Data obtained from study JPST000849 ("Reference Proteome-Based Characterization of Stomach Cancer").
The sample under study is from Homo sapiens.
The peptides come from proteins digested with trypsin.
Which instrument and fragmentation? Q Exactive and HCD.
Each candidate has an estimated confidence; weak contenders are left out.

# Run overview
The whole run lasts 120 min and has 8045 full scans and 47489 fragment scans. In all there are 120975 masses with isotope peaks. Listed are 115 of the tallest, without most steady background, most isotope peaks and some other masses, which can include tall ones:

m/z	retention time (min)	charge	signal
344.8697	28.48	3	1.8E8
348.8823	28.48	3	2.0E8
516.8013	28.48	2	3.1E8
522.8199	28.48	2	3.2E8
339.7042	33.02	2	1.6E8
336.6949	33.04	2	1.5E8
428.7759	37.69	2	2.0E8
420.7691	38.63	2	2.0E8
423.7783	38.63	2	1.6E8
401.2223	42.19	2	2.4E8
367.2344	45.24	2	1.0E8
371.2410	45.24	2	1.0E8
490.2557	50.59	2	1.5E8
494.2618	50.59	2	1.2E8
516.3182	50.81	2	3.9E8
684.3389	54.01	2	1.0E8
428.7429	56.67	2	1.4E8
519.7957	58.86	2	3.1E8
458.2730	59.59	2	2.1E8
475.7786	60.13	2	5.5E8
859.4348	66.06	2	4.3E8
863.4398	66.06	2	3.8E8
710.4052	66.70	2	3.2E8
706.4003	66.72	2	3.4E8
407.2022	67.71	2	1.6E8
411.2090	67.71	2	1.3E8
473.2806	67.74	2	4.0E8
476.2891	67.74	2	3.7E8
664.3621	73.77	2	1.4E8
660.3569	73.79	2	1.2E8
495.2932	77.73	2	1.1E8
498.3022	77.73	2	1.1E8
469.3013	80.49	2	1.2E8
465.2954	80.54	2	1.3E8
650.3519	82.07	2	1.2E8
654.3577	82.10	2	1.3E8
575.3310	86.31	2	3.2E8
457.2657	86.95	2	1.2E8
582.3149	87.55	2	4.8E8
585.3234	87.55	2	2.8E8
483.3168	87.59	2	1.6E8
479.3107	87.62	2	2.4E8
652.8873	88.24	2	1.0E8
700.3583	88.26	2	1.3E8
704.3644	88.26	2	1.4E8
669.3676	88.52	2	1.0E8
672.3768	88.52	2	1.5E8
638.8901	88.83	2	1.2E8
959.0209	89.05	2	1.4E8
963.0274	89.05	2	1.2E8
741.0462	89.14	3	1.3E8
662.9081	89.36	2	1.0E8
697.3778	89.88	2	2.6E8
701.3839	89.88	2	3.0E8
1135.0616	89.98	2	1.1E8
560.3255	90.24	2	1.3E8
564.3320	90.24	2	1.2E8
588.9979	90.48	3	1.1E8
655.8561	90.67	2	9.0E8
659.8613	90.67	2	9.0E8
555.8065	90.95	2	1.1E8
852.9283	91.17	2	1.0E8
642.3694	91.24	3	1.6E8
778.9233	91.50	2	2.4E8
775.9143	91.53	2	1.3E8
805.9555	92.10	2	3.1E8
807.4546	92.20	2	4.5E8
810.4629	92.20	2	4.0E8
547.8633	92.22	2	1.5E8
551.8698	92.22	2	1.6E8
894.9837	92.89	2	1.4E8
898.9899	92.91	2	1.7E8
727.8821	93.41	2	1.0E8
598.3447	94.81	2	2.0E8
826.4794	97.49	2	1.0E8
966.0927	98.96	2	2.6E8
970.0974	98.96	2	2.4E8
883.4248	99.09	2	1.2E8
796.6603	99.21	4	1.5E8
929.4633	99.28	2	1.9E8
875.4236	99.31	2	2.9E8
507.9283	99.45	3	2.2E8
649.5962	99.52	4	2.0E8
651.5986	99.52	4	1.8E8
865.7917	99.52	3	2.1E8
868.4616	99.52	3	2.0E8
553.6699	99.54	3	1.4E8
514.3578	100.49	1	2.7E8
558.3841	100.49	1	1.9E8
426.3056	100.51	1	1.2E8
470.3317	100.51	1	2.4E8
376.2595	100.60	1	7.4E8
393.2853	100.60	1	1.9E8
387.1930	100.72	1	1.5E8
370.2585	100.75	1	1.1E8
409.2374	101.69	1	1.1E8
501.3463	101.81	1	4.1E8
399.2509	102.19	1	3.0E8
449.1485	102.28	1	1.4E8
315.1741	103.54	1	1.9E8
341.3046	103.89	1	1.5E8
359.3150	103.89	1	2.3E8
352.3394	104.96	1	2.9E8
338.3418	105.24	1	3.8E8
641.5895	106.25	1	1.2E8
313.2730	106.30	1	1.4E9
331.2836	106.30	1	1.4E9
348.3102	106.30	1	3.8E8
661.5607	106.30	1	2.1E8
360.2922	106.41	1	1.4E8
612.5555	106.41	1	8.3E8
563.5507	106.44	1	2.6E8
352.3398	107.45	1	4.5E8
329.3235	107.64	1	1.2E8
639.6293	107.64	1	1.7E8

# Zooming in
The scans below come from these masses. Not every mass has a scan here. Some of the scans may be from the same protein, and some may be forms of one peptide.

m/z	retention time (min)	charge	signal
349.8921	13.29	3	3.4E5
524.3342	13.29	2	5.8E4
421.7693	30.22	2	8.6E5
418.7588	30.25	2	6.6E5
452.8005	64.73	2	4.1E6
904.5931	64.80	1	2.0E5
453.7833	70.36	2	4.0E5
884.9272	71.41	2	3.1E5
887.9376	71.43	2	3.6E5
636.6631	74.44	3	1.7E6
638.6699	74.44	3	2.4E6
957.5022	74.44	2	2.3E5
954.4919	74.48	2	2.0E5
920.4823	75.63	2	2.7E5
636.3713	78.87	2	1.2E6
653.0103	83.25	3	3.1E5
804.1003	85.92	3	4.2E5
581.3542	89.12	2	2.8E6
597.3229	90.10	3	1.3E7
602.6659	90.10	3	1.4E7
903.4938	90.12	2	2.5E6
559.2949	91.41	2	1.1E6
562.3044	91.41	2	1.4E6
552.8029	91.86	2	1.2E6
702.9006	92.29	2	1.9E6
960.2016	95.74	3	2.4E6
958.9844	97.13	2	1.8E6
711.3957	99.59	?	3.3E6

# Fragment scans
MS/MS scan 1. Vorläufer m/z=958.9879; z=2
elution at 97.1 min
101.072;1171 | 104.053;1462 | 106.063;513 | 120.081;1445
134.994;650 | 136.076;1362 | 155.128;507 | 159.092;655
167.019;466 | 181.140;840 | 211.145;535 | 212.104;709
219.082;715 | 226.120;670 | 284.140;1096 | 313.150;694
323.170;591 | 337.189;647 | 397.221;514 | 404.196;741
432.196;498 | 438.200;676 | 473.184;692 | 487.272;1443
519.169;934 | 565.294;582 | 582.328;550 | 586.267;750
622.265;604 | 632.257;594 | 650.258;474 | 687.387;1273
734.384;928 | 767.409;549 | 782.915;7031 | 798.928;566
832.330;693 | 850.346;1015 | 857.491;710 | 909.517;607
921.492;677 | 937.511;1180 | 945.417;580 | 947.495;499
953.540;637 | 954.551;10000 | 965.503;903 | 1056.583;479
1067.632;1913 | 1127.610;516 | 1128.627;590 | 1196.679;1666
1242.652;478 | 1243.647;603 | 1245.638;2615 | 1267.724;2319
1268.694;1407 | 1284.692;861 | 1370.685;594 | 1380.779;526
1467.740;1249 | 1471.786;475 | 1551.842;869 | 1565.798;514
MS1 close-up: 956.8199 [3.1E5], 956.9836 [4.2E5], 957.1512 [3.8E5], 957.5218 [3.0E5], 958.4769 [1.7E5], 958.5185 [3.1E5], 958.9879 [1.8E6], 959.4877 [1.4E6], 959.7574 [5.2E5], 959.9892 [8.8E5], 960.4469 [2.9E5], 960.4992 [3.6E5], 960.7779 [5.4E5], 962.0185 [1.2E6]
Proposed peptide: SMM(+15.99)GGGLAEIPGLSINFAK(+8.01) (confidence 0.90); SM(+15.99)MGGGLAEIPGLSINFAK(+8.01) (confidence 0.10)
Source protein: Peroxisomal multifunctional enzyme type 2 (HSD17B4, P51659)
Assignments (first sequence):
| m/z | ion |
|---|---|
| 104.053 | Imm-M |
| 120.081 | Imm-F |
| 155.128 | y1 |
| 211.145 | internal IP |
| 219.082 | b2 |
| 473.184 | b6-CH4SO |
| 487.272 | y4 |
| 519.169 | b6-H2O |
| 582.328 | internal PGLSIN |
| 586.267 | b7-CH4SO |
| 622.265 | a7 |
| 632.257 | b7-H2O |
| 650.258 | b7 |
| 687.387 | y6 |
| 832.330 | b9-H2O |
| 850.346 | b9 |
| 857.491 | y8 |
| 937.511 | y9-NH3 |
| 945.417 | b10-H2O |
| 954.551 | y9 |
| 1067.632 | y10 |
| 1196.679 | y11 |
| 1267.724 | y12 |
| 1380.779 | y13 |
| 1551.842 | y16 |

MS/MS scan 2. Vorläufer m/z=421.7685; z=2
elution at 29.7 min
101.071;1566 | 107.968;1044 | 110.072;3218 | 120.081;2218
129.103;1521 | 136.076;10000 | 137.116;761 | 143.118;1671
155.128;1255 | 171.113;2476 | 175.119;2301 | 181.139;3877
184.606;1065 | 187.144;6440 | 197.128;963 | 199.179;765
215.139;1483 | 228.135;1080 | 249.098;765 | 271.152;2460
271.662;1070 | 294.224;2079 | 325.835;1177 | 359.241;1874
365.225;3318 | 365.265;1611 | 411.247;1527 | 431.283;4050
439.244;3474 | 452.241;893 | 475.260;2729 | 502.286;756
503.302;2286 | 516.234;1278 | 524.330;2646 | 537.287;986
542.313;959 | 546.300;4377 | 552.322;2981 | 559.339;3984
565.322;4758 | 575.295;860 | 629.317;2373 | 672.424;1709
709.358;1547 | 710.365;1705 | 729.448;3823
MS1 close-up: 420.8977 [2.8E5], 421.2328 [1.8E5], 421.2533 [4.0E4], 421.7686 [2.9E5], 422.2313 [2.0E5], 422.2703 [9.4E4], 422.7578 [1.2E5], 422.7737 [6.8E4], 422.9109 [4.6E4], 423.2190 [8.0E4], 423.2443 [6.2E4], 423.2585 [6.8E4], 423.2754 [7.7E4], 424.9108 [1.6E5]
Proposed peptide: LGLQHLR(+6.02) (confidence 0.99)
Source protein: ADP-ribosylation factor 5 (ARF5, P84085)
Assignments:
| m/z | ion |
|---|---|
| 101.071 | Imm-Q |
| 110.072 | Imm-H |
| 143.118 | a2 |
| 171.113 | b2 |
| 181.139 | y1 |
| 271.662 | y4-NH3++ |
| 294.224 | y2 |
| 365.225 | y6++ |
| 431.283 | y3 |
| 542.313 | y4-NH3 |
| 559.339 | y4 |
| 672.424 | y5 |
| 729.448 | y6 |

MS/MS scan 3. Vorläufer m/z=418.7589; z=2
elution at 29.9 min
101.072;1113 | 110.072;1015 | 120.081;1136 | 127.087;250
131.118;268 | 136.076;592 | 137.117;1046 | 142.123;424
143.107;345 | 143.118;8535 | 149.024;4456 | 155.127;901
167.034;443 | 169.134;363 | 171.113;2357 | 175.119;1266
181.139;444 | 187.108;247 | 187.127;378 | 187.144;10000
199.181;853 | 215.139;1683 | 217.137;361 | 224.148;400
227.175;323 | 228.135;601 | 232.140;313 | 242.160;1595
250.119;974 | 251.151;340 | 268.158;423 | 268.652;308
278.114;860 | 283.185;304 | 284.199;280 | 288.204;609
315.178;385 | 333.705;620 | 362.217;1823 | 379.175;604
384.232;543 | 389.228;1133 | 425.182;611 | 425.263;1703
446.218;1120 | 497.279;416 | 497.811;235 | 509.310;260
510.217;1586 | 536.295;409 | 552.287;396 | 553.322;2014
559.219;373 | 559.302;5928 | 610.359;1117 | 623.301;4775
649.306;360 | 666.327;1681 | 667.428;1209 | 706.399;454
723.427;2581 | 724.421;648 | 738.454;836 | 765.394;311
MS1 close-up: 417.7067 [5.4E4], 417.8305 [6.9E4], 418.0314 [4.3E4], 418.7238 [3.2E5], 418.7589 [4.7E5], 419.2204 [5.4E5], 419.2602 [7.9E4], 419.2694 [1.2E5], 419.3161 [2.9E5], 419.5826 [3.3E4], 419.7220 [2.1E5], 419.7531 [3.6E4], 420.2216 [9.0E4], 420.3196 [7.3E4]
Compared with scan 2, the neutral mass is about 6.02 Da lighter. Shared peaks include that scan's b2. Moved by the same mass: scan 2's y1 to 175.119, y2 to 288.204, y3 to 425.263, y4 to 553.322, y6 to 723.427.
Proposed peptide: LGLQHLR (confidence 0.98)
Source protein: ADP-ribosylation factor 5 (ARF5, P84085)
Assignments:
| m/z | ion |
|---|---|
| 101.072 | Imm-Q |
| 110.072 | Imm-H |
| 143.118 | a2 |
| 171.113 | b2 |
| 175.119 | y1 |
| 268.652 | y4-NH3++ |
| 284.199 | b3 |
| 288.204 | y2 |
| 333.705 | y5++ |
| 362.217 | y6++ |
| 425.263 | y3 |
| 536.295 | y4-NH3 |
| 553.322 | y4 |
| 706.399 | y6-NH3 |
| 723.427 | y6 |

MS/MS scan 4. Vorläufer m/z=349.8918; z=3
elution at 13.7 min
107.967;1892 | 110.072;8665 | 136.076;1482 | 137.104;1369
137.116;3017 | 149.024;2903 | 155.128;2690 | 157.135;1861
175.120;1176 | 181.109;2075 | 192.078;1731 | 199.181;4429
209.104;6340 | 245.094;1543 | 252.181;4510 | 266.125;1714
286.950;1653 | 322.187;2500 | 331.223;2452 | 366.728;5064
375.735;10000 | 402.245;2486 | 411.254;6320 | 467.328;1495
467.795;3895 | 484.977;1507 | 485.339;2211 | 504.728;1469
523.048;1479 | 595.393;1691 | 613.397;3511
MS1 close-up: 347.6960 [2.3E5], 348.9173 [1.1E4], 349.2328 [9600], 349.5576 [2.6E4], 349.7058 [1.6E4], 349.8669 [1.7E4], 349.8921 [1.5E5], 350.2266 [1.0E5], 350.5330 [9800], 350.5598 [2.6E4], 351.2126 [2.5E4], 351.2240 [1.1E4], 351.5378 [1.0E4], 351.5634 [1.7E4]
Proposed peptide: LLAHQK(+8.01)PPK(+8.01) (confidence 0.99)
Source protein: ATP-dependent 6-phosphofructokinase, liver type (PFKL, P17858)
Assignments:
| m/z | ion |
|---|---|
| 110.072 | Imm-H |
| 137.116 | y1-H2O |
| 155.128 | y1 |
| 175.120 | y3++ |
| 181.109 | internal AH-CO |
| 199.181 | a2 |
| 209.104 | internal AH |
| 252.181 | y2 |
| 266.125 | internal HQ |
| 322.187 | internal LAH |
| 331.223 | y3-H2O |
| 375.735 | y6++ |
| 411.254 | y7++ |
| 467.795 | y8++ |
| 485.339 | y4 |
| 613.397 | y5 |

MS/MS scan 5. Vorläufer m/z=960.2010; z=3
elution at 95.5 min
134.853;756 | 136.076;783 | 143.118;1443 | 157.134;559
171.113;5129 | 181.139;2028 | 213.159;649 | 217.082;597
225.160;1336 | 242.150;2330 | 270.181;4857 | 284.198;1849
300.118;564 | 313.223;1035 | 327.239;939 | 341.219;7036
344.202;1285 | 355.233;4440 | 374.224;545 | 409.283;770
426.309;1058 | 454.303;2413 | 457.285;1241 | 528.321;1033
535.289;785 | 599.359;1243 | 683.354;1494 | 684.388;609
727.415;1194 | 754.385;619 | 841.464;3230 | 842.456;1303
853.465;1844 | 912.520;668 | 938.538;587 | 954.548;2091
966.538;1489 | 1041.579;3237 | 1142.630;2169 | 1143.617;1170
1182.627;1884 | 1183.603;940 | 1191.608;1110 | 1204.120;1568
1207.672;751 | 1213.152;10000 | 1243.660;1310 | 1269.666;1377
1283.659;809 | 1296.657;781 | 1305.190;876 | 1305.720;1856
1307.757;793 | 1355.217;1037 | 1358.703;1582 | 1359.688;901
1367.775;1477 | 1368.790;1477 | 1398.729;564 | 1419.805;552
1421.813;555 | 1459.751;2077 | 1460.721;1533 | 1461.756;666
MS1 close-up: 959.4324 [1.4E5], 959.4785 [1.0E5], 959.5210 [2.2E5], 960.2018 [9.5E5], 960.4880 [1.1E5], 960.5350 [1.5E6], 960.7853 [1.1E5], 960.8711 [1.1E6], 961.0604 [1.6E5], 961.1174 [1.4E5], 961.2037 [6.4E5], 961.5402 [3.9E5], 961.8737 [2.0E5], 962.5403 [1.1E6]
Proposed peptide: VAVAIPNR(+6.02)PPDAVLTDTTSLNQAALYR(+6.02) (confidence 0.99)
Source protein: Peroxisomal multifunctional enzyme type 2 (HSD17B4, P51659)
Assignments:
| m/z | ion |
|---|---|
| 136.076 | Imm-Y |
| 143.118 | a2 |
| 171.113 | b2 |
| 181.139 | y1 |
| 213.159 | internal VL |
| 217.082 | internal TD |
| 242.150 | internal AVA |
| 270.181 | b3 |
| 284.198 | internal VAI |
| 313.223 | a4 |
| 341.219 | b4 |
| 344.202 | y2 |
| 355.233 | internal AVAI |
| 374.224 | internal PNR(+6.02) |
| 426.309 | a5 |
| 454.303 | b5 |
| 457.285 | y3 |
| 528.321 | y4 |
| 599.359 | y5 |
| 683.354 | internal PNR(+6.02)PPD |
| 727.415 | y6 |
| 841.464 | y7 |
| 954.548 | y8 |
| 1041.579 | y9 |
| 1142.630 | y10 |
| 1213.152 | y22++ |
| 1243.660 | y11 |
| 1358.703 | y12 |
| 1459.751 | y13 |

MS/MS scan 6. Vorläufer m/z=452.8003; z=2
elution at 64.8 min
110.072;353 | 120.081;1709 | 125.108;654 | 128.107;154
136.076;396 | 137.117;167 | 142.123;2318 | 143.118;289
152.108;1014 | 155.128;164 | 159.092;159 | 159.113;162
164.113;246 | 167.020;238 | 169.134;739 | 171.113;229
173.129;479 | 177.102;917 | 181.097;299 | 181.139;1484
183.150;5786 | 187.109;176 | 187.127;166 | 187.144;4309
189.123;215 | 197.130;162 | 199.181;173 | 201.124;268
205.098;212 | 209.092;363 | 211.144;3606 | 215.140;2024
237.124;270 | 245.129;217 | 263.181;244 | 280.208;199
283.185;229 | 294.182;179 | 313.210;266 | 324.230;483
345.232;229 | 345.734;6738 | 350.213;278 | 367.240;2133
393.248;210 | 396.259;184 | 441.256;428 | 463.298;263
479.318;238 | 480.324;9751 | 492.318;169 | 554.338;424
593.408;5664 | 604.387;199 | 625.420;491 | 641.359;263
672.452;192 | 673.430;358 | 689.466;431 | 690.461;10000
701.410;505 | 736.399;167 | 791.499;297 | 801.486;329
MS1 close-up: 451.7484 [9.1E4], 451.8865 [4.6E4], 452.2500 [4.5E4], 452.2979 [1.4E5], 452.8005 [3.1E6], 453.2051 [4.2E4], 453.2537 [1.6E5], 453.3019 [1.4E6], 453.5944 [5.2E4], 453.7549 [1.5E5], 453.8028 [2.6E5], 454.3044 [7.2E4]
Proposed peptide: LTPLLSVR(+6.02) (confidence 0.99)
Source protein: Serrate RNA effector molecule homolog (SRRT, Q9BXP5)
Assignments:
| m/z | ion |
|---|---|
| 159.113 | internal SV-CO |
| 164.113 | y1-NH3 |
| 173.129 | internal LS-CO |
| 181.139 | y1 |
| 183.150 | internal PL-CO |
| 187.109 | internal SV |
| 187.144 | a2 |
| 197.130 | b2-H2O |
| 201.124 | internal LS |
| 211.144 | internal PL |
| 215.140 | b2 |
| 263.181 | y2-NH3 |
| 280.208 | y2 |
| 294.182 | b3-H2O |
| 324.230 | internal PLL |
| 345.734 | y6++ |
| 350.213 | y3-NH3 |
| 367.240 | y3 |
| 396.259 | y7++ |
| 463.298 | y4-NH3 |
| 480.324 | y4 |
| 593.408 | y5 |
| 672.452 | y6-H2O |
| 673.430 | y6-NH3 |
| 690.461 | y6 |

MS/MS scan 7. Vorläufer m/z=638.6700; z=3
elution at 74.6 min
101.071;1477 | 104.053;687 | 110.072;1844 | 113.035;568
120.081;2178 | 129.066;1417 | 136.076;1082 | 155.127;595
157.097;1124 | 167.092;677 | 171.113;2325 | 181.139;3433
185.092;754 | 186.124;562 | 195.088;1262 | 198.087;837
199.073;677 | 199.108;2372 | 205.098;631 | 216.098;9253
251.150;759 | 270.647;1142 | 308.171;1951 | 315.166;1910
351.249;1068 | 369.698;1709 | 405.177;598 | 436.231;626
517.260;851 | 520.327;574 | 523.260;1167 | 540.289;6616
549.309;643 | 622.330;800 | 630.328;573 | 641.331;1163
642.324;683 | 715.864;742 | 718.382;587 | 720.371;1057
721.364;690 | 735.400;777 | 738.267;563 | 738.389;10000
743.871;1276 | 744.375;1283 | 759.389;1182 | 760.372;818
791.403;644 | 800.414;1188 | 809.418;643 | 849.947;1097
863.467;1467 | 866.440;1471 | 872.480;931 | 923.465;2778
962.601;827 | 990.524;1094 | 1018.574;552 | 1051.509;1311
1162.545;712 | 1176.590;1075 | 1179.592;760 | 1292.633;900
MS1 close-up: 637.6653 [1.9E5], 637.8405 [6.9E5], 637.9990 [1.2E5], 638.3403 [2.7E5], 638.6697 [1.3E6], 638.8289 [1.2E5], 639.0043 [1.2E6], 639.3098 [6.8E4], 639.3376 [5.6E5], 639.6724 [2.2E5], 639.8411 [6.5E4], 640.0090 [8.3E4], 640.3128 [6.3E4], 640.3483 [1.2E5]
Proposed peptide: TNVLGHLQQGGAPTPFDR(+6.02) (confidence 0.99)
Source protein: ATP-dependent 6-phosphofructokinase, liver type (PFKL, P17858)
Assignments:
| m/z | ion |
|---|---|
| 101.071 | Imm-Q |
| 110.072 | Imm-H |
| 120.081 | Imm-F |
| 129.066 | internal GA |
| 167.092 | internal GH-CO |
| 171.113 | internal LG |
| 181.139 | y1 |
| 195.088 | internal GH |
| 198.087 | b2-H2O |
| 199.073 | b2-NH3 |
| 199.108 | internal PT |
| 216.098 | b2 |
| 251.150 | internal HL |
| 270.647 | y4++ |
| 308.171 | internal LGH |
| 315.166 | b3 |
| 369.698 | y6++ |
| 436.231 | internal GHLQ |
| 517.260 | y10-H2O++ |
| 523.260 | y4-NH3 |
| 540.289 | y4 |
| 622.330 | b6 |
| 641.331 | y5 |
| 718.382 | b7-NH3 |
| 720.371 | y6-H2O |
| 721.364 | y6-NH3 |
| 735.400 | b7 |
| 738.389 | y6 |
| 743.871 | y14++ |
| 744.375 | y14++ isotope |
| 791.403 | y7-H2O |
| 800.414 | y15++ |
| 809.418 | y7 |
| 849.947 | y16++ |
| 863.467 | b8 |
| 866.440 | y8 |
| 923.465 | y9 |
| 1051.509 | y10 |
| 1162.545 | y11-NH3 |
| 1176.590 | b12 |
| 1179.592 | y11 |

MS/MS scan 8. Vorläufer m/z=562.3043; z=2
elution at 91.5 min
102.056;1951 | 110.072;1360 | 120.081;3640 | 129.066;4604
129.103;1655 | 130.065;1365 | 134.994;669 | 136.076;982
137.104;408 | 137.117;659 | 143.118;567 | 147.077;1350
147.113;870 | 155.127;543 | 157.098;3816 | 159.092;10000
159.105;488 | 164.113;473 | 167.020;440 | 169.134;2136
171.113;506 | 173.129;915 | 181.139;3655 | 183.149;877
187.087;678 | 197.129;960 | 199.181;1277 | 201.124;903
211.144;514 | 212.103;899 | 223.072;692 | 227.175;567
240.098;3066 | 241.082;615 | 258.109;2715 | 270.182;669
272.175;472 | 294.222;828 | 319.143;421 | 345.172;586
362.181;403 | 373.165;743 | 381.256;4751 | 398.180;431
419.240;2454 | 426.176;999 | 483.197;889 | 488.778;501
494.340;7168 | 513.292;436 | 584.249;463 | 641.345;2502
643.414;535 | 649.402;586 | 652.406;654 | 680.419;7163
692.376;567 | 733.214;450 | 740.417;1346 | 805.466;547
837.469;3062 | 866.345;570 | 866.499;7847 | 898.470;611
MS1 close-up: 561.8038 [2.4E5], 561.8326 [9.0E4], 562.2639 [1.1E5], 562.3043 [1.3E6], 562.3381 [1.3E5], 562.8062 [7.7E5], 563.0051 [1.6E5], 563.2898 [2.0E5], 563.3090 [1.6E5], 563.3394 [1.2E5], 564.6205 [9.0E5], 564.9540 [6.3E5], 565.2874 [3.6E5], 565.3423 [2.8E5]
Proposed peptide: EQWWLSLR(+6.02) (confidence 0.99)
Source protein: ATP-dependent 6-phosphofructokinase, liver type (PFKL, P17858)
Assignments:
| m/z | ion |
|---|---|
| 102.056 | a1 |
| 159.092 | Imm-W |
| 164.113 | y1-NH3 |
| 173.129 | internal LS-CO |
| 181.139 | y1 |
| 201.124 | internal LS |
| 240.098 | b2-H2O |
| 241.082 | b2-NH3 |
| 258.109 | b2 |
| 294.222 | y2 |
| 345.172 | internal WW-CO |
| 373.165 | internal WW |
| 381.256 | y3 |
| 426.176 | b3-H2O |
| 488.778 | y7-H2O++ |
| 494.340 | y4 |
| 680.419 | y5 |
| 866.499 | y6 |

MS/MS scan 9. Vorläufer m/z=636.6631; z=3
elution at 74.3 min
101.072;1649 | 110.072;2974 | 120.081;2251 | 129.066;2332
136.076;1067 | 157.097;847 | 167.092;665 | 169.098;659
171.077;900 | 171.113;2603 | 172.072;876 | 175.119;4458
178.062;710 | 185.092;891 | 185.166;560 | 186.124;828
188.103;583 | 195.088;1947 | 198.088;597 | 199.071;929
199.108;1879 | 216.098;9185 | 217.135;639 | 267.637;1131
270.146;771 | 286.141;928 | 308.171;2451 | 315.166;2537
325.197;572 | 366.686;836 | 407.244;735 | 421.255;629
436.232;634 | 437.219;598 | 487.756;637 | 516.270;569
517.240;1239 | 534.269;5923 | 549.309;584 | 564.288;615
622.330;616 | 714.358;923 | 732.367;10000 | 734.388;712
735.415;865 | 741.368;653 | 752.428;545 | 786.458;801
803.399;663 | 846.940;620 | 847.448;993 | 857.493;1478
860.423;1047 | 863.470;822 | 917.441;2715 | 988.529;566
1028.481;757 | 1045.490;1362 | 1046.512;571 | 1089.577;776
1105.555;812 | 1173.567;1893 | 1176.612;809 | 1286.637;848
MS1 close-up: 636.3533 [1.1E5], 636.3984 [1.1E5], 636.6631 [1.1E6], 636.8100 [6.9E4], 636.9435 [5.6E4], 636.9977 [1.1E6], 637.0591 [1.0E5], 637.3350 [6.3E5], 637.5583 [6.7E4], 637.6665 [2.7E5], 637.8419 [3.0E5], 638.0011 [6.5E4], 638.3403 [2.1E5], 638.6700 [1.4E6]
Against scan 7, the neutral mass is about 6.02 Da lighter. Recurring here: that scan's b2, b3, b6, b7, b8 and b12. Shifted by that mass, divided by the ion's charge: scan 7's y1 to 175.119, y4 to 534.269, y4++ to 267.637, y6 to 732.367, y6++ to 366.686.
Proposed peptide: TNVLGHLQQGGAPTPFDR (confidence 0.99)
Source protein: ATP-dependent 6-phosphofructokinase, liver type (PFKL, P17858)
Assignments:
| m/z | ion |
|---|---|
| 101.072 | Imm-Q |
| 110.072 | Imm-H |
| 120.081 | Imm-F |
| 129.066 | internal GA |
| 167.092 | internal GH-CO |
| 169.098 | internal AP |
| 171.113 | internal LG |
| 175.119 | y1 |
| 188.103 | a2 |
| 195.088 | internal GH |
| 198.088 | b2-H2O |
| 199.071 | b2-NH3 |
| 199.108 | internal PT |
| 216.098 | b2 |
| 267.637 | y4++ |
| 270.146 | internal APT |
| 308.171 | internal LGH |
| 315.166 | b3 |
| 366.686 | y6++ |
| 421.255 | internal LGHL |
| 436.232 | internal GHLQ |
| 437.219 | y3 |
| 487.756 | b9-NH3++ |
| 516.270 | b10-NH3++ |
| 517.240 | y4-NH3 |
| 534.269 | y4 |
| 622.330 | b6 |
| 714.358 | y6-H2O |
| 732.367 | y6 |
| 735.415 | b7 |
| 803.399 | y7 |
| 846.940 | y16++ |
| 847.448 | y16++ isotope |
| 860.423 | y8 |
| 863.470 | b8 |
| 917.441 | y9 |
| 1028.481 | y10-NH3 |
| 1045.490 | y10 |
| 1105.555 | b11 |
| 1173.567 | y11 |
| 1176.612 | b12 |
| 1286.637 | y12 |

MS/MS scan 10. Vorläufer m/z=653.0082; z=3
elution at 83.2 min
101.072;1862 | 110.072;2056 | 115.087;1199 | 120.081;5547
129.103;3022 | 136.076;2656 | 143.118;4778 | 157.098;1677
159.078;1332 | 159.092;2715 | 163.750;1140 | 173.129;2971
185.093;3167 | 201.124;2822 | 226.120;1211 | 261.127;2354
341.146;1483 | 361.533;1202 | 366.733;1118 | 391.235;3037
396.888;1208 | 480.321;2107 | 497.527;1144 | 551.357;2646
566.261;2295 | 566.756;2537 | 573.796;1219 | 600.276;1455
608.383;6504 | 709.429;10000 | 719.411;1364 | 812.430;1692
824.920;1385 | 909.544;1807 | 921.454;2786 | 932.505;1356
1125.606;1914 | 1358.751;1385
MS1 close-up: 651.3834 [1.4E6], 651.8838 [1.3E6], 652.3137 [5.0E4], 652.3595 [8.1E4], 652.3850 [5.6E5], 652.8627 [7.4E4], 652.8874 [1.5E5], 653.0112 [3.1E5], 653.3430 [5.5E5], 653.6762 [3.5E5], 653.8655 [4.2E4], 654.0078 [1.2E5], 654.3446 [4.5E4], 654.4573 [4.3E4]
Proposed peptide: SPIYSHFSETVTGASVIR(+6.02) (confidence 0.90)
Source protein: ATP-binding cassette sub-family C member 3 (ABCC3, O15438)
Assignments:
| m/z | ion |
|---|---|
| 110.072 | Imm-H |
| 120.081 | Imm-F |
| 136.076 | Imm-Y |
| 157.098 | a2 |
| 159.078 | internal TG |
| 173.129 | internal TV-CO |
| 185.093 | b2 |
| 201.124 | internal TV |
| 480.321 | y4 |
| 551.357 | y5 |
| 566.261 | b10-H2O++ |
| 608.383 | y6 |
| 709.429 | y7 |
| 909.544 | y9 |
| 1125.606 | y11 |

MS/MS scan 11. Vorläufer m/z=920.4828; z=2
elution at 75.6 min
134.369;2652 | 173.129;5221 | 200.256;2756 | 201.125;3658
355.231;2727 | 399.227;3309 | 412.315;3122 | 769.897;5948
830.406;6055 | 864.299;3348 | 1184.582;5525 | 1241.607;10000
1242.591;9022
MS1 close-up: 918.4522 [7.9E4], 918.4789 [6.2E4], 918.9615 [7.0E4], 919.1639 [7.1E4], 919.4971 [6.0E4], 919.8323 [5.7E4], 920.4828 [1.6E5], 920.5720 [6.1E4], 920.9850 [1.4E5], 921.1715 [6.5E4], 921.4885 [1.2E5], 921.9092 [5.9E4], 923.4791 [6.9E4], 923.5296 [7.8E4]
Proposed peptide: TSLPTVGPSGLYSPSTNR(+6.02) (confidence 0.90)
Source protein: Activating transcription factor 7-interacting protein 1 (ATF7IP, Q6VMQ6)
Assignments:
| m/z | ion |
|---|---|
| 399.227 | b4 |
| 769.897 | y15++ |
| 830.406 | y7 |
| 1184.582 | y11 |
| 1241.607 | y12 |

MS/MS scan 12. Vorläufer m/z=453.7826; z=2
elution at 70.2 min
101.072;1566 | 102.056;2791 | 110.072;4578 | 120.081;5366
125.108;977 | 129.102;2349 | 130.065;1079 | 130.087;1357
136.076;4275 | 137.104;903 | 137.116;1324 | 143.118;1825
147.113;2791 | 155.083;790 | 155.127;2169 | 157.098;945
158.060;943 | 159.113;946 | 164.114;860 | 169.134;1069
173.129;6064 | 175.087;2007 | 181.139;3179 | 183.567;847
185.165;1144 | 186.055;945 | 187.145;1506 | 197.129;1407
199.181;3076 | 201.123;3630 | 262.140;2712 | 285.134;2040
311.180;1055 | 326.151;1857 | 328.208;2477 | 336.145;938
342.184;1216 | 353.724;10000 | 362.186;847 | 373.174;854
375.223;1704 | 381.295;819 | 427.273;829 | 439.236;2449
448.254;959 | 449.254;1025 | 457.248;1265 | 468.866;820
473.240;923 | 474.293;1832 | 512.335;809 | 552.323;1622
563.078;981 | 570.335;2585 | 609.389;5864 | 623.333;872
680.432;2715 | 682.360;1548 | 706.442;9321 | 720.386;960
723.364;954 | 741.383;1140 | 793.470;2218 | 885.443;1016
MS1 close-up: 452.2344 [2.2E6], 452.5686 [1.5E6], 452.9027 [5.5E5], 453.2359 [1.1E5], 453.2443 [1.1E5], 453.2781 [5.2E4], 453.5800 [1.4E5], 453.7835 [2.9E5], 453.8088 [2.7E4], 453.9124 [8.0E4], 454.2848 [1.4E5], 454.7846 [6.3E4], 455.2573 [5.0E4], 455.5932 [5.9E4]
Proposed peptide: LSPPMLLK(+8.01) (confidence 0.99)
Source protein: Retinoblastoma-associated protein (RB1, P06400)
Assignments:
| m/z | ion |
|---|---|
| 137.116 | y1-H2O |
| 155.127 | y1 |
| 173.129 | a2 |
| 201.123 | b2 |
| 326.151 | internal PPM |
| 342.184 | internal PML |
| 353.724 | y6++ |
| 381.295 | y3 |
| 439.236 | internal PPML |
| 512.335 | y4 |
| 552.323 | internal PPMLL |
| 609.389 | y5 |
| 706.442 | y6 |
| 793.470 | y7 |

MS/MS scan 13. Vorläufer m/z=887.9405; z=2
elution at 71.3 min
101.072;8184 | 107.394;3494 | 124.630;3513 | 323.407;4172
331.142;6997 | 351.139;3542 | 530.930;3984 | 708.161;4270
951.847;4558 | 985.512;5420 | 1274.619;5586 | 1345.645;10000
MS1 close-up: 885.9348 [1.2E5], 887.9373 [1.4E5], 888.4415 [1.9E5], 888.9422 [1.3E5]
Proposed peptide: MAQVATGMGSNQITFGR(+6.02) (confidence 0.90)
Source protein: Epsin-2 (EPN2, O95208)
Assignments:
| m/z | ion |
|---|---|
| 101.072 | Imm-Q |
| 331.142 | b3 |
| 985.512 | y9 |
| 1274.619 | y12 |
| 1345.645 | y13 |

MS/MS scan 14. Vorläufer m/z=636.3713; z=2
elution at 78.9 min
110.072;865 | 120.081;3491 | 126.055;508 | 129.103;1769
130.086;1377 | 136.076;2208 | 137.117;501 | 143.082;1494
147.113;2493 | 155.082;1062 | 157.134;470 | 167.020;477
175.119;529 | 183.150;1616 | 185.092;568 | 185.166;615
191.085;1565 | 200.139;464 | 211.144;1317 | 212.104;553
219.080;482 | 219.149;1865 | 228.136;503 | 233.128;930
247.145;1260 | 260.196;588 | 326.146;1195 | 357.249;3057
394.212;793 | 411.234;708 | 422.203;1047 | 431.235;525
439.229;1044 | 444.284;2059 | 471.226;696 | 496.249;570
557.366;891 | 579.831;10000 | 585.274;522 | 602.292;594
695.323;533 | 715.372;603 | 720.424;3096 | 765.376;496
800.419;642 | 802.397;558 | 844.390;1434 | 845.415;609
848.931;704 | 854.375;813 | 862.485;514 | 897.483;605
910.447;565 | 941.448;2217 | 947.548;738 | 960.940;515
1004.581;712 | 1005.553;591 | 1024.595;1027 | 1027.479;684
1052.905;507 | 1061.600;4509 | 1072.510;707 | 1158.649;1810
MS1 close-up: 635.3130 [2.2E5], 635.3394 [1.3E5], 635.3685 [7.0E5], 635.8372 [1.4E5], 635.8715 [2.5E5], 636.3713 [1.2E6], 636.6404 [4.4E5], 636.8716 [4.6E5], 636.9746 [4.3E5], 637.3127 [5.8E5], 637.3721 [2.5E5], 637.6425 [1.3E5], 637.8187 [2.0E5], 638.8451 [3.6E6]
Proposed peptide: IPGGNIYISPLK (confidence 0.99)
Source protein: Retinoblastoma-associated protein (RB1, P06400)
Assignments:
| m/z | ion |
|---|---|
| 129.103 | y1-H2O |
| 130.086 | y1-NH3 |
| 136.076 | Imm-Y |
| 147.113 | y1 |
| 155.082 | internal PG |
| 183.150 | a2 |
| 185.092 | internal SP |
| 200.139 | internal NI-CO |
| 211.144 | b2 |
| 212.104 | internal PGG |
| 228.136 | internal NI |
| 260.196 | y2 |
| 326.146 | internal PGGN |
| 357.249 | y3 |
| 411.234 | a5 |
| 422.203 | b5-NH3 |
| 439.229 | b5 |
| 444.284 | y4 |
| 557.366 | y5 |
| 579.831 | y11++ |
| 602.292 | internal PGGNIY |
| 715.372 | b7 |
| 720.424 | y6 |
| 897.483 | b9-H2O |
| 947.548 | y8 |
| 1004.581 | y9 |
| 1061.600 | y10 |
| 1158.649 | y11 |

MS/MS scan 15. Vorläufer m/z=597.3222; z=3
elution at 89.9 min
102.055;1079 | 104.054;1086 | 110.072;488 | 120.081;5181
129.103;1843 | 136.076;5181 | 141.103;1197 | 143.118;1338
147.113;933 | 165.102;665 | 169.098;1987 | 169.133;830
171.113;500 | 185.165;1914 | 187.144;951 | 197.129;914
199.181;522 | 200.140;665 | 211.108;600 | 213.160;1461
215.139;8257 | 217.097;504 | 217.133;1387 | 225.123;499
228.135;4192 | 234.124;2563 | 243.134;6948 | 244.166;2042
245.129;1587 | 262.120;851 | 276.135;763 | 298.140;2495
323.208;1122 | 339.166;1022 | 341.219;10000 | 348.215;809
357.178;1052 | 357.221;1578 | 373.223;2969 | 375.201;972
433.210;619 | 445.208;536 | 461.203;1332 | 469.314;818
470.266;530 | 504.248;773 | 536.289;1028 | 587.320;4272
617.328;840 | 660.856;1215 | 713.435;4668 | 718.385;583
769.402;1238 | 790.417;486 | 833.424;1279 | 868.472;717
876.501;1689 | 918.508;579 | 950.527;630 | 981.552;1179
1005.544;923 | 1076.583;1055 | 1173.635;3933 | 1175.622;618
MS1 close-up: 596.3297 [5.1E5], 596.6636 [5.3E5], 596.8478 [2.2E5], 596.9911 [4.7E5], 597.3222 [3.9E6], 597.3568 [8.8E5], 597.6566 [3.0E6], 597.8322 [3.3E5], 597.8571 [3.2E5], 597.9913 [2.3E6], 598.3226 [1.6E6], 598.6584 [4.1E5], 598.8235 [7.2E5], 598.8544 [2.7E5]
Proposed peptide: IEINFPAEYPFKPPK (confidence 0.99)
Source protein: Ubiquitin-conjugating enzyme E2 L3 (UBE2L3, P68036)
Assignments:
| m/z | ion |
|---|---|
| 102.055 | Imm-E |
| 120.081 | Imm-F |
| 129.103 | y1-H2O |
| 136.076 | Imm-Y |
| 141.103 | internal PA-CO |
| 147.113 | y1 |
| 169.098 | internal PA |
| 171.113 | y3++ |
| 200.140 | internal IN-CO |
| 215.139 | a2 |
| 217.133 | internal FP-CO |
| 225.123 | b2-H2O |
| 228.135 | internal IN |
| 234.124 | internal NF-CO |
| 243.134 | b2 |
| 244.166 | y2 |
| 245.129 | internal FP |
| 262.120 | internal NF |
| 298.140 | internal PAE |
| 323.208 | y3-H2O |
| 339.166 | internal EIN-H2O |
| 341.219 | y3 |
| 357.178 | internal EIN |
| 357.221 | y6++ |
| 373.223 | internal PFK |
| 375.201 | internal INF |
| 445.208 | internal FPAE |
| 461.203 | internal PAEY |
| 469.314 | y4 |
| 470.266 | b4 |
| 504.248 | internal EINF |
| 536.289 | internal YPFK |
| 587.320 | y10++ |
| 617.328 | b5 |
| 660.856 | y11++ |
| 713.435 | y6 |
| 876.501 | y7 |
| 1005.544 | y8 |
| 1076.583 | y9 |
| 1173.635 | y10 |

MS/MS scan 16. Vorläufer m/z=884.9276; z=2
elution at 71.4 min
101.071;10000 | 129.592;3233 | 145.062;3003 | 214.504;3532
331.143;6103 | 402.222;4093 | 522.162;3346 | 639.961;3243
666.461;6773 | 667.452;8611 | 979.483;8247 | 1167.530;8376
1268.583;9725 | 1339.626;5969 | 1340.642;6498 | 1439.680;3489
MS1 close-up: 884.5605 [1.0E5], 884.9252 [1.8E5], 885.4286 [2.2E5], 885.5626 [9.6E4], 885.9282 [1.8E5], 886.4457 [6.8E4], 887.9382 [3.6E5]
Relative to scan 13, the neutral mass is about 6.03 Da lighter. Recurring here: scan 13's b3. Shifted by that mass: scan 13's y9 to 979.483, y12 to 1268.583, y13 to 1339.626.
Proposed peptide: MAQVATGMGSNQITFGR (confidence 0.90)
Source protein: Epsin-2 (EPN2, O95208)
Assignments:
| m/z | ion |
|---|---|
| 101.071 | Imm-Q |
| 331.143 | b3 |
| 979.483 | y9 |
| 1268.583 | y12 |
| 1339.626 | y13 |

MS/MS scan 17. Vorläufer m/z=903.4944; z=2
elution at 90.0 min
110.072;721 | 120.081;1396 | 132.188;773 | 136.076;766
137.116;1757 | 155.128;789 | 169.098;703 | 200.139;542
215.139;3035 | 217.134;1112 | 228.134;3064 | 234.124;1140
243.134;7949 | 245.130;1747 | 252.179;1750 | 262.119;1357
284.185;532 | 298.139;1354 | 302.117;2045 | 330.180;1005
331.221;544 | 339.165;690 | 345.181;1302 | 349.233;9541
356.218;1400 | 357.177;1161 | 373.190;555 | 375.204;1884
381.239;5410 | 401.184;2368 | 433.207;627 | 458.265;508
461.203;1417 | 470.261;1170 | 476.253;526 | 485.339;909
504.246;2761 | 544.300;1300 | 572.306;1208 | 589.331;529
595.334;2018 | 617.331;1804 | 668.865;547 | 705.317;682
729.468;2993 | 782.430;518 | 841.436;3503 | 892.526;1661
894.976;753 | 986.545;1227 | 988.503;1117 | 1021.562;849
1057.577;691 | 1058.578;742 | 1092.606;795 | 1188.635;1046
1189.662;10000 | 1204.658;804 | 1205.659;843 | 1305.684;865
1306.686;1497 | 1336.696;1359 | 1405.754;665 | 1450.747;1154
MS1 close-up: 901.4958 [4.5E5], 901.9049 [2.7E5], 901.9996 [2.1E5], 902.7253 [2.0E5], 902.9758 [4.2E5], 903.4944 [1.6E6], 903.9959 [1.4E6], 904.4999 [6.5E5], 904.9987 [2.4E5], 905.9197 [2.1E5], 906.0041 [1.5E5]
Compared with scan 15, this peptide measures about 16.03 Da heavier. Shared peaks include scan 15's b2, b4 and b5. Moved by the same mass: scan 15's y4 to 485.339, y6 to 729.468, y7 to 892.526, y8 to 1021.562, y9 to 1092.606.
Proposed peptide: IEINFPAEYPFK(+8.01)PPK(+8.01) (confidence 0.99)
Source protein: Ubiquitin-conjugating enzyme E2 L3 (UBE2L3, P68036)
Assignments:
| m/z | ion |
|---|---|
| 120.081 | Imm-F |
| 136.076 | Imm-Y |
| 137.116 | y1-H2O |
| 155.128 | y1 |
| 169.098 | internal PA |
| 200.139 | internal IN-CO |
| 215.139 | a2 |
| 217.134 | internal FP-CO |
| 228.134 | internal IN |
| 234.124 | internal NF-CO |
| 243.134 | b2 |
| 245.130 | internal FP |
| 252.179 | y2 |
| 262.119 | internal NF |
| 284.185 | internal FK(+8.01) |
| 298.139 | internal PAE |
| 331.221 | y3-H2O |
| 339.165 | internal EIN-H2O |
| 349.233 | y3 |
| 356.218 | b3 |
| 357.177 | internal EIN |
| 375.204 | internal INF |
| 381.239 | internal PFK(+8.01) |
| 461.203 | internal PAEY |
| 470.261 | b4 |
| 485.339 | y4 |
| 504.246 | internal EINF |
| 544.300 | internal YPFK(+8.01) |
| 589.331 | a5 |
| 595.334 | y10++ |
| 617.331 | b5 |
| 668.865 | y11++ |
| 729.468 | y6 |
| 782.430 | y13++ |
| 892.526 | y7 |
| 894.976 | precursor-NH3++ |
| 1021.562 | y8 |
| 1092.606 | y9 |
| 1189.662 | y10 |
| 1450.747 | y12 |

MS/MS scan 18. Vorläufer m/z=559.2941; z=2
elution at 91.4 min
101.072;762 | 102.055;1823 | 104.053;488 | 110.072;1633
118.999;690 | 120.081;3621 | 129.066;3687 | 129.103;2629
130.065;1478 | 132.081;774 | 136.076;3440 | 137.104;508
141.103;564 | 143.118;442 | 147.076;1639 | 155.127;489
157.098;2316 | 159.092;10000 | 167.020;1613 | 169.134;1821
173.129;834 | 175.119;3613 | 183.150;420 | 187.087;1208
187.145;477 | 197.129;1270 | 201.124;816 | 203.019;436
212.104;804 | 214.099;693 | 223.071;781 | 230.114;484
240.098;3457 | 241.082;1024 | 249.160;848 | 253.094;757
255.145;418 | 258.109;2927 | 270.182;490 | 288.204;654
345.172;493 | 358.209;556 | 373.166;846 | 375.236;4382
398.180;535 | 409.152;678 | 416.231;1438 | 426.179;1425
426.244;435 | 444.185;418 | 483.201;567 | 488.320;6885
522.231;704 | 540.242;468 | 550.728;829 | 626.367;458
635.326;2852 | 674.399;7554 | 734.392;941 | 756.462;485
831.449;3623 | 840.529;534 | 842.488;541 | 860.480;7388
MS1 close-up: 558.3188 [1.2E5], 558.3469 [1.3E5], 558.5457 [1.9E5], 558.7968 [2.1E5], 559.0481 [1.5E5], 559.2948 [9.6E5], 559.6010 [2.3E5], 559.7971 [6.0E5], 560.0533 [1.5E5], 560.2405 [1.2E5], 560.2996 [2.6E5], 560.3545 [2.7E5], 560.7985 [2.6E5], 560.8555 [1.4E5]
Compared with scan 8, this peptide measures about 6.02 Da lighter. Recurring here: that scan's b2. Shifted by that mass: scan 8's y1 to 175.119, y2 to 288.204, y3 to 375.236, y4 to 488.320, y5 to 674.399.
Proposed peptide: EQWWLSLR (confidence 0.99)
Source protein: ATP-dependent 6-phosphofructokinase, liver type (PFKL, P17858)
Assignments:
| m/z | ion |
|---|---|
| 101.072 | Imm-Q |
| 102.055 | a1 |
| 159.092 | Imm-W |
| 173.129 | internal LS-CO |
| 175.119 | y1 |
| 201.124 | internal LS |
| 230.114 | a2 |
| 240.098 | b2-H2O |
| 241.082 | b2-NH3 |
| 258.109 | b2 |
| 288.204 | y2 |
| 345.172 | internal WW-CO |
| 358.209 | y3-NH3 |
| 373.166 | internal WW |
| 375.236 | y3 |
| 426.179 | b3-H2O |
| 444.185 | b3 |
| 488.320 | y4 |
| 674.399 | y5 |
| 860.480 | y6 |

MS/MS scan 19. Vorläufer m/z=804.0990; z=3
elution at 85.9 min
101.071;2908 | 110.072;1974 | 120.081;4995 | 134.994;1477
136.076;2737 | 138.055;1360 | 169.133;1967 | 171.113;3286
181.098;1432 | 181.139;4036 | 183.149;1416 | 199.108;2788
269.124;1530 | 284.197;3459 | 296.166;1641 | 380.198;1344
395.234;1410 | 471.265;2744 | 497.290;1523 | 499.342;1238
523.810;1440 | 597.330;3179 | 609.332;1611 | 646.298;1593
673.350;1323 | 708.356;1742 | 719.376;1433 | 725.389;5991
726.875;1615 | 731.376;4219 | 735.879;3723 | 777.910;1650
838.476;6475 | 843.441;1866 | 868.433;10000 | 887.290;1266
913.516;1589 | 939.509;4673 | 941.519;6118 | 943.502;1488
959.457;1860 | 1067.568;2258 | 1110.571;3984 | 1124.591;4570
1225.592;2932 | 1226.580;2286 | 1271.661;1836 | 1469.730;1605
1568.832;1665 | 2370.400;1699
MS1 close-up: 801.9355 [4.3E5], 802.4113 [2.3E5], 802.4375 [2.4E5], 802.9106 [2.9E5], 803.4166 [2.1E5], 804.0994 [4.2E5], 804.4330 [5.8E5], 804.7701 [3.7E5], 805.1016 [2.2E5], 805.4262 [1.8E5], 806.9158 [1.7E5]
Proposed peptide: VPTQPHAPIPTFGQTIQTTVDR(+6.02) (confidence 0.99)
Source protein: Laminin subunit alpha-3 (LAMA3, Q16787)
Assignments:
| m/z | ion |
|---|---|
| 101.071 | Imm-Q |
| 110.072 | Imm-H |
| 120.081 | Imm-F |
| 169.133 | a2 |
| 171.113 | internal PT-CO |
| 181.098 | internal PT-H2O |
| 181.139 | y1 |
| 199.108 | internal PT |
| 296.166 | y2 |
| 395.234 | y3 |
| 471.265 | b9++ |
| 597.330 | y5 |
| 708.356 | y6-NH3 |
| 725.389 | y6 |
| 726.875 | y13-NH3++ |
| 731.376 | b7 |
| 777.910 | b15-H2O++ |
| 838.476 | y7 |
| 843.441 | b16++ |
| 939.509 | y8 |
| 941.519 | b9 |
| 1067.568 | y9 |
| 1124.591 | y10 |
| 1271.661 | y11 |

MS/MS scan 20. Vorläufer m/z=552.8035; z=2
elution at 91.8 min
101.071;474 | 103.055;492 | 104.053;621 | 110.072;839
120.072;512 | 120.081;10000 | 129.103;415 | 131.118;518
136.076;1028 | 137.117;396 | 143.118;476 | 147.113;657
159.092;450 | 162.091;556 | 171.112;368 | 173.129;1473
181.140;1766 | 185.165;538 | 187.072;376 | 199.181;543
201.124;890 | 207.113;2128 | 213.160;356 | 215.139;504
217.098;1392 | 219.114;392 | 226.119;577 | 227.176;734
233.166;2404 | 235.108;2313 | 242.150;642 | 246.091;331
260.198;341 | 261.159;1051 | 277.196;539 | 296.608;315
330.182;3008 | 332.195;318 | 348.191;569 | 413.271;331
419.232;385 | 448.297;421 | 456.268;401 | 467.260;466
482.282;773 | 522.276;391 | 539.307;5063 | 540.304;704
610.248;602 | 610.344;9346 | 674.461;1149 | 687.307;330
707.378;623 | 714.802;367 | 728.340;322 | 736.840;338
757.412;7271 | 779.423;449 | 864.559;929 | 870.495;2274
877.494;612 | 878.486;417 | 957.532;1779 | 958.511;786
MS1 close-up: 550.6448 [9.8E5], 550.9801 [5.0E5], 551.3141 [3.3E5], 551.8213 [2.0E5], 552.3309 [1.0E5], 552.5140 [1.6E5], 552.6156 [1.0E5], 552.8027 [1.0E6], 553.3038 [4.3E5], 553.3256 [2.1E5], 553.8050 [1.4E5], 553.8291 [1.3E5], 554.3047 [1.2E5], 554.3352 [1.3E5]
Proposed peptide: FSLFAGGMLR(+6.02) (confidence 0.99)
Source protein: Transmembrane emp24 domain-containing protein 9 (TMED9, Q9BVK6)
Assignments:
| m/z | ion |
|---|---|
| 104.053 | Imm-M |
| 120.081 | Imm-F |
| 173.129 | internal SL-CO |
| 181.140 | y1 |
| 201.124 | internal SL |
| 207.113 | a2 |
| 217.098 | b2-H2O |
| 219.114 | internal FA |
| 233.166 | internal LF-CO |
| 235.108 | b2 |
| 246.091 | internal GGM |
| 261.159 | internal LF |
| 277.196 | y2-NH3 |
| 330.182 | b3-H2O |
| 332.195 | internal LFA |
| 348.191 | b3 |
| 419.232 | internal SLFA |
| 482.282 | y4 |
| 522.276 | y5-NH3 |
| 539.307 | y5 |
| 610.344 | y6 |
| 757.412 | y7 |
| 870.495 | y8 |
| 957.532 | y9 |

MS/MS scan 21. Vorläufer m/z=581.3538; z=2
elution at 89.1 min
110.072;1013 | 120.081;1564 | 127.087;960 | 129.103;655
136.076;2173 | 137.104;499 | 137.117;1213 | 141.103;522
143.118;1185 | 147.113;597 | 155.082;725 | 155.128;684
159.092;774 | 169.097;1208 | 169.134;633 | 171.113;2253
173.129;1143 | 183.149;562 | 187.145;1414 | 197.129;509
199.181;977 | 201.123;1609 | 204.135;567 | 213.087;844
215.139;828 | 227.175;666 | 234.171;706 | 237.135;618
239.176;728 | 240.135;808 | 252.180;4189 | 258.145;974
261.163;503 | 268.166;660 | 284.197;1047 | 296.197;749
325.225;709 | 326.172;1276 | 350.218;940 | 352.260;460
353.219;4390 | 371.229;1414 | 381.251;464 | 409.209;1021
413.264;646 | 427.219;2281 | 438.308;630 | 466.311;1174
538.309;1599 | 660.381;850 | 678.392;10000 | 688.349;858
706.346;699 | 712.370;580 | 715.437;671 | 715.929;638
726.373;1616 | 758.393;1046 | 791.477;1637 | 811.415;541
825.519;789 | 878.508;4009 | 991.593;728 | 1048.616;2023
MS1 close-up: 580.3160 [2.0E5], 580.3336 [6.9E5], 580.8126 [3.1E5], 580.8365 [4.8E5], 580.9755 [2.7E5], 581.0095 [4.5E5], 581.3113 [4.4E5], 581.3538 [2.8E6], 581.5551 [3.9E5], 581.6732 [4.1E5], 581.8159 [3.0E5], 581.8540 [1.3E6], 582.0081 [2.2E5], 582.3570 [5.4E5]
Proposed peptide: LGLSIPDLTPK(+8.01) (confidence 0.99)
Source protein: Transmembrane protein 65 (TMEM65, Q6PI78)
Assignments:
| m/z | ion |
|---|---|
| 137.117 | y1-H2O |
| 143.118 | a2 |
| 155.128 | y1 |
| 171.113 | b2 |
| 173.129 | internal LS-CO |
| 187.145 | internal LT-CO |
| 197.129 | internal LT-H2O |
| 201.123 | internal LS |
| 213.087 | internal PD |
| 215.139 | internal LT |
| 234.171 | y2-H2O |
| 240.135 | internal GLS-H2O |
| 252.180 | y2 |
| 258.145 | internal GLS |
| 284.197 | b3 |
| 326.172 | internal IPD |
| 353.219 | b4-H2O |
| 371.229 | b4 |
| 427.219 | internal PDLT |
| 466.311 | y4 |
| 660.381 | y6-H2O |
| 678.392 | y6 |
| 791.477 | y7 |
| 878.508 | y8 |
| 991.593 | y9 |
| 1048.616 | y10 |

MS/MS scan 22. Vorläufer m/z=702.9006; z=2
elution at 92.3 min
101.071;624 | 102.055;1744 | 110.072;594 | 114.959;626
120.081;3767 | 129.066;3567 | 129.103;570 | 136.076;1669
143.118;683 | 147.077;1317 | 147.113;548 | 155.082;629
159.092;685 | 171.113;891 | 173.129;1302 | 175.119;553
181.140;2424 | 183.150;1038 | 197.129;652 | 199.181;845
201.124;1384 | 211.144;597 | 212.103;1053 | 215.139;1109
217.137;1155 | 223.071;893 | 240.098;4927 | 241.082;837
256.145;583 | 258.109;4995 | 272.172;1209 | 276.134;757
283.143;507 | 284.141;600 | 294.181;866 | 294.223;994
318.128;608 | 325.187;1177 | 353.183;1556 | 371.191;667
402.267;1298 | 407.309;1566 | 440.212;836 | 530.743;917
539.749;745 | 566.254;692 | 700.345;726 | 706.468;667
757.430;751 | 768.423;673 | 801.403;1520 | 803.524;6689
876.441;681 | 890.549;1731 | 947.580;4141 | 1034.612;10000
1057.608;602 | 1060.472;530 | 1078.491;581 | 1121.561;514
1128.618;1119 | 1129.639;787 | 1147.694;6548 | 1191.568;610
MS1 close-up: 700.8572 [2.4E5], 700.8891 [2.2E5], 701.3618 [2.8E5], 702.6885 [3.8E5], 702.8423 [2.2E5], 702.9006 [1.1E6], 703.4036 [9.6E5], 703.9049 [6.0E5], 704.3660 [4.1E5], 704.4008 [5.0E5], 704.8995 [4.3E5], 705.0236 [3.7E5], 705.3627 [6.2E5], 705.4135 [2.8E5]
Proposed peptide: EQLSGSPWILLR(+6.02) (confidence 0.99)
Source protein: Mixed lineage kinase domain-like protein (MLKL, Q8NB16)
Assignments:
| m/z | ion |
|---|---|
| 101.071 | Imm-Q |
| 102.055 | a1 |
| 159.092 | Imm-W |
| 173.129 | internal LS-CO |
| 181.140 | y1 |
| 201.124 | internal LS |
| 240.098 | b2-H2O |
| 241.082 | b2-NH3 |
| 256.145 | internal PW-CO |
| 258.109 | b2 |
| 284.141 | internal PW |
| 294.223 | y2 |
| 353.183 | b3-H2O |
| 371.191 | b3 |
| 402.267 | y6++ |
| 407.309 | y3 |
| 440.212 | b4-H2O |
| 706.468 | y5 |
| 803.524 | y6 |
| 890.549 | y7 |
| 947.580 | y8 |
| 1034.612 | y9 |
| 1147.694 | y10 |

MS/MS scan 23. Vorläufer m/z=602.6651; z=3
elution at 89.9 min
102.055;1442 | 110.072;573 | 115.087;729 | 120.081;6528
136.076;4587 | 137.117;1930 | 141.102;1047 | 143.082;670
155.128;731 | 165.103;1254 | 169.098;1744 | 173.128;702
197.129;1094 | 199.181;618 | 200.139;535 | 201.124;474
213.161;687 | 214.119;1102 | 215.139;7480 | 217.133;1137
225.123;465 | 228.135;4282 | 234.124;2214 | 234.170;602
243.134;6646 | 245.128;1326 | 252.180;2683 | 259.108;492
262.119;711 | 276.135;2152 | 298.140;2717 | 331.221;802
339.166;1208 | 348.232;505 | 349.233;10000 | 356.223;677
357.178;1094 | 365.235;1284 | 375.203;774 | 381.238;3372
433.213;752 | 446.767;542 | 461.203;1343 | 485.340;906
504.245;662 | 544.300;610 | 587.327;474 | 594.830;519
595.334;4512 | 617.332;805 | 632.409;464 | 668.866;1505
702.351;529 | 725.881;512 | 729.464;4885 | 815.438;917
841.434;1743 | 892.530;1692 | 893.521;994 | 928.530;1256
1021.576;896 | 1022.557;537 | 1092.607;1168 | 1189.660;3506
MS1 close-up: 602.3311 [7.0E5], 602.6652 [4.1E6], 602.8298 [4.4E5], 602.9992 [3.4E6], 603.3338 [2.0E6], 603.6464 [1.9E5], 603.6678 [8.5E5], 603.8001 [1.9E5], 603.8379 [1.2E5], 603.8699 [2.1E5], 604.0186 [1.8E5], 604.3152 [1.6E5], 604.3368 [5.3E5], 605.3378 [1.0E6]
Same neutral mass as scan 17, at another charge and at about the same time. The peaks in common include scan 17's y4, y6, y7, y8, y9, y10, y10++ and y11++.
Proposed peptide: IEINFPAEYPFK(+8.01)PPK(+8.01) (confidence 0.99)
Source protein: Ubiquitin-conjugating enzyme E2 L3 (UBE2L3, P68036)
Assignments:
| m/z | ion |
|---|---|
| 102.055 | Imm-E |
| 120.081 | Imm-F |
| 136.076 | Imm-Y |
| 137.117 | y1-H2O |
| 141.102 | internal PA-CO |
| 155.128 | y1 |
| 169.098 | internal PA |
| 200.139 | internal IN-CO |
| 215.139 | a2 |
| 217.133 | internal FP-CO |
| 225.123 | b2-H2O |
| 228.135 | internal IN |
| 234.124 | internal NF-CO |
| 234.170 | y2-H2O |
| 243.134 | b2 |
| 245.128 | internal FP |
| 252.180 | y2 |
| 262.119 | internal NF |
| 298.140 | internal PAE |
| 331.221 | y3-H2O |
| 339.166 | internal EIN-H2O |
| 349.233 | y3 |
| 356.223 | b3 |
| 357.178 | internal EIN |
| 365.235 | y6++ |
| 375.203 | internal INF |
| 381.238 | internal PFK(+8.01) |
| 446.767 | y7++ |
| 461.203 | internal PAEY |
| 485.340 | y4 |
| 504.245 | internal EINF |
| 544.300 | internal YPFK(+8.01) |
| 595.334 | y10++ |
| 617.332 | b5 |
| 632.409 | y5 |
| 668.866 | y11++ |
| 725.881 | y12++ |
| 729.464 | y6 |
| 892.530 | y7 |
| 1021.576 | y8 |
| 1092.607 | y9 |
| 1189.660 | y10 |

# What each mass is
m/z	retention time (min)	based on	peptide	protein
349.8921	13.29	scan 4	LLAHQK(+8.01)PPK(+8.01)	PFKL
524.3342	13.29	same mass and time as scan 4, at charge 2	LLAHQK(+8.01)PPK(+8.01)	PFKL
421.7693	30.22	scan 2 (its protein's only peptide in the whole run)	LGLQHLR(+6.02)	ARF5 (rests on one peptide)
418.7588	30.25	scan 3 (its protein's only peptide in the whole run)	LGLQHLR	ARF5 (rests on one peptide)
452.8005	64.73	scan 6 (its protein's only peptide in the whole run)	LTPLLSVR(+6.02)	SRRT (rests on one peptide)
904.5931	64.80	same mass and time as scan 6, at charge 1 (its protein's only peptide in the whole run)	LTPLLSVR(+6.02)	SRRT (rests on one peptide)
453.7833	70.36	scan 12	LSPPMLLK(+8.01)	RB1
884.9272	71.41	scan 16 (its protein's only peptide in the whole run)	MAQVATGMGSNQITFGR	EPN2 (rests on one peptide)
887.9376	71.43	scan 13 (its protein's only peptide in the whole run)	MAQVATGMGSNQITFGR(+6.02)	EPN2 (rests on one peptide)
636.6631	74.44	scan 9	TNVLGHLQQGGAPTPFDR	PFKL
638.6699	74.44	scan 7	TNVLGHLQQGGAPTPFDR(+6.02)	PFKL
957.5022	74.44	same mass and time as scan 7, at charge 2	TNVLGHLQQGGAPTPFDR(+6.02)	PFKL
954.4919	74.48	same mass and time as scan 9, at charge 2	TNVLGHLQQGGAPTPFDR	PFKL
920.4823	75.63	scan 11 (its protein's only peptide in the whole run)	TSLPTVGPSGLYSPSTNR(+6.02)	ATF7IP (rests on one peptide)
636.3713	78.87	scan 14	IPGGNIYISPLK	RB1
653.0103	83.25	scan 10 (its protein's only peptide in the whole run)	SPIYSHFSETVTGASVIR(+6.02)	ABCC3 (rests on one peptide)
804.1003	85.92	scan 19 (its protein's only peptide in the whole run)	VPTQPHAPIPTFGQTIQTTVDR(+6.02)	LAMA3 (rests on one peptide)
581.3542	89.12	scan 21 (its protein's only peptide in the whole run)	LGLSIPDLTPK(+8.01)	TMEM65 (rests on one peptide)
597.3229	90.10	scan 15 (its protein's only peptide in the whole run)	IEINFPAEYPFKPPK	UBE2L3 (rests on one peptide)
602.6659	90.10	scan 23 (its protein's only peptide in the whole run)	IEINFPAEYPFK(+8.01)PPK(+8.01)	UBE2L3 (rests on one peptide)
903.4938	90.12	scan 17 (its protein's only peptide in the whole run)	IEINFPAEYPFK(+8.01)PPK(+8.01)	UBE2L3 (rests on one peptide)
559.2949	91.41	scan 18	EQWWLSLR	PFKL
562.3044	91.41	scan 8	EQWWLSLR(+6.02)	PFKL
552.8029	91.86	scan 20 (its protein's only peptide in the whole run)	FSLFAGGMLR(+6.02)	TMED9 (rests on one peptide)
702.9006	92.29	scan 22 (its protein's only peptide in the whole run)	EQLSGSPWILLR(+6.02)	MLKL (rests on one peptide)
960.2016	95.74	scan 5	VAVAIPNR(+6.02)PPDAVLTDTTSLNQAALYR(+6.02)	HSD17B4
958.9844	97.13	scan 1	SMM(+15.99)GGGLAEIPGLSINFAK(+8.01) (site uncertain)	HSD17B4
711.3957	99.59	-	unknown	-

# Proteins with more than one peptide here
- Scans 1 and 5: 2 peptides of Peroxisomal multifunctional enzyme type 2 (HSD17B4, P51659). These scans cover residues 385-403 and 480-506 of its 736 residues.
- Scans 4, 7, 8, 9 and 18: 3 peptides of ATP-dependent 6-phosphofructokinase, liver type (PFKL, P17858). These scans cover residues 387-395, 655-672 and 738-745 of its 780 residues.
- Scans 12 and 14: 2 peptides of Retinoblastoma-associated protein (RB1, P06400). These scans cover residues 229-236 and 799-810 of its 928 residues.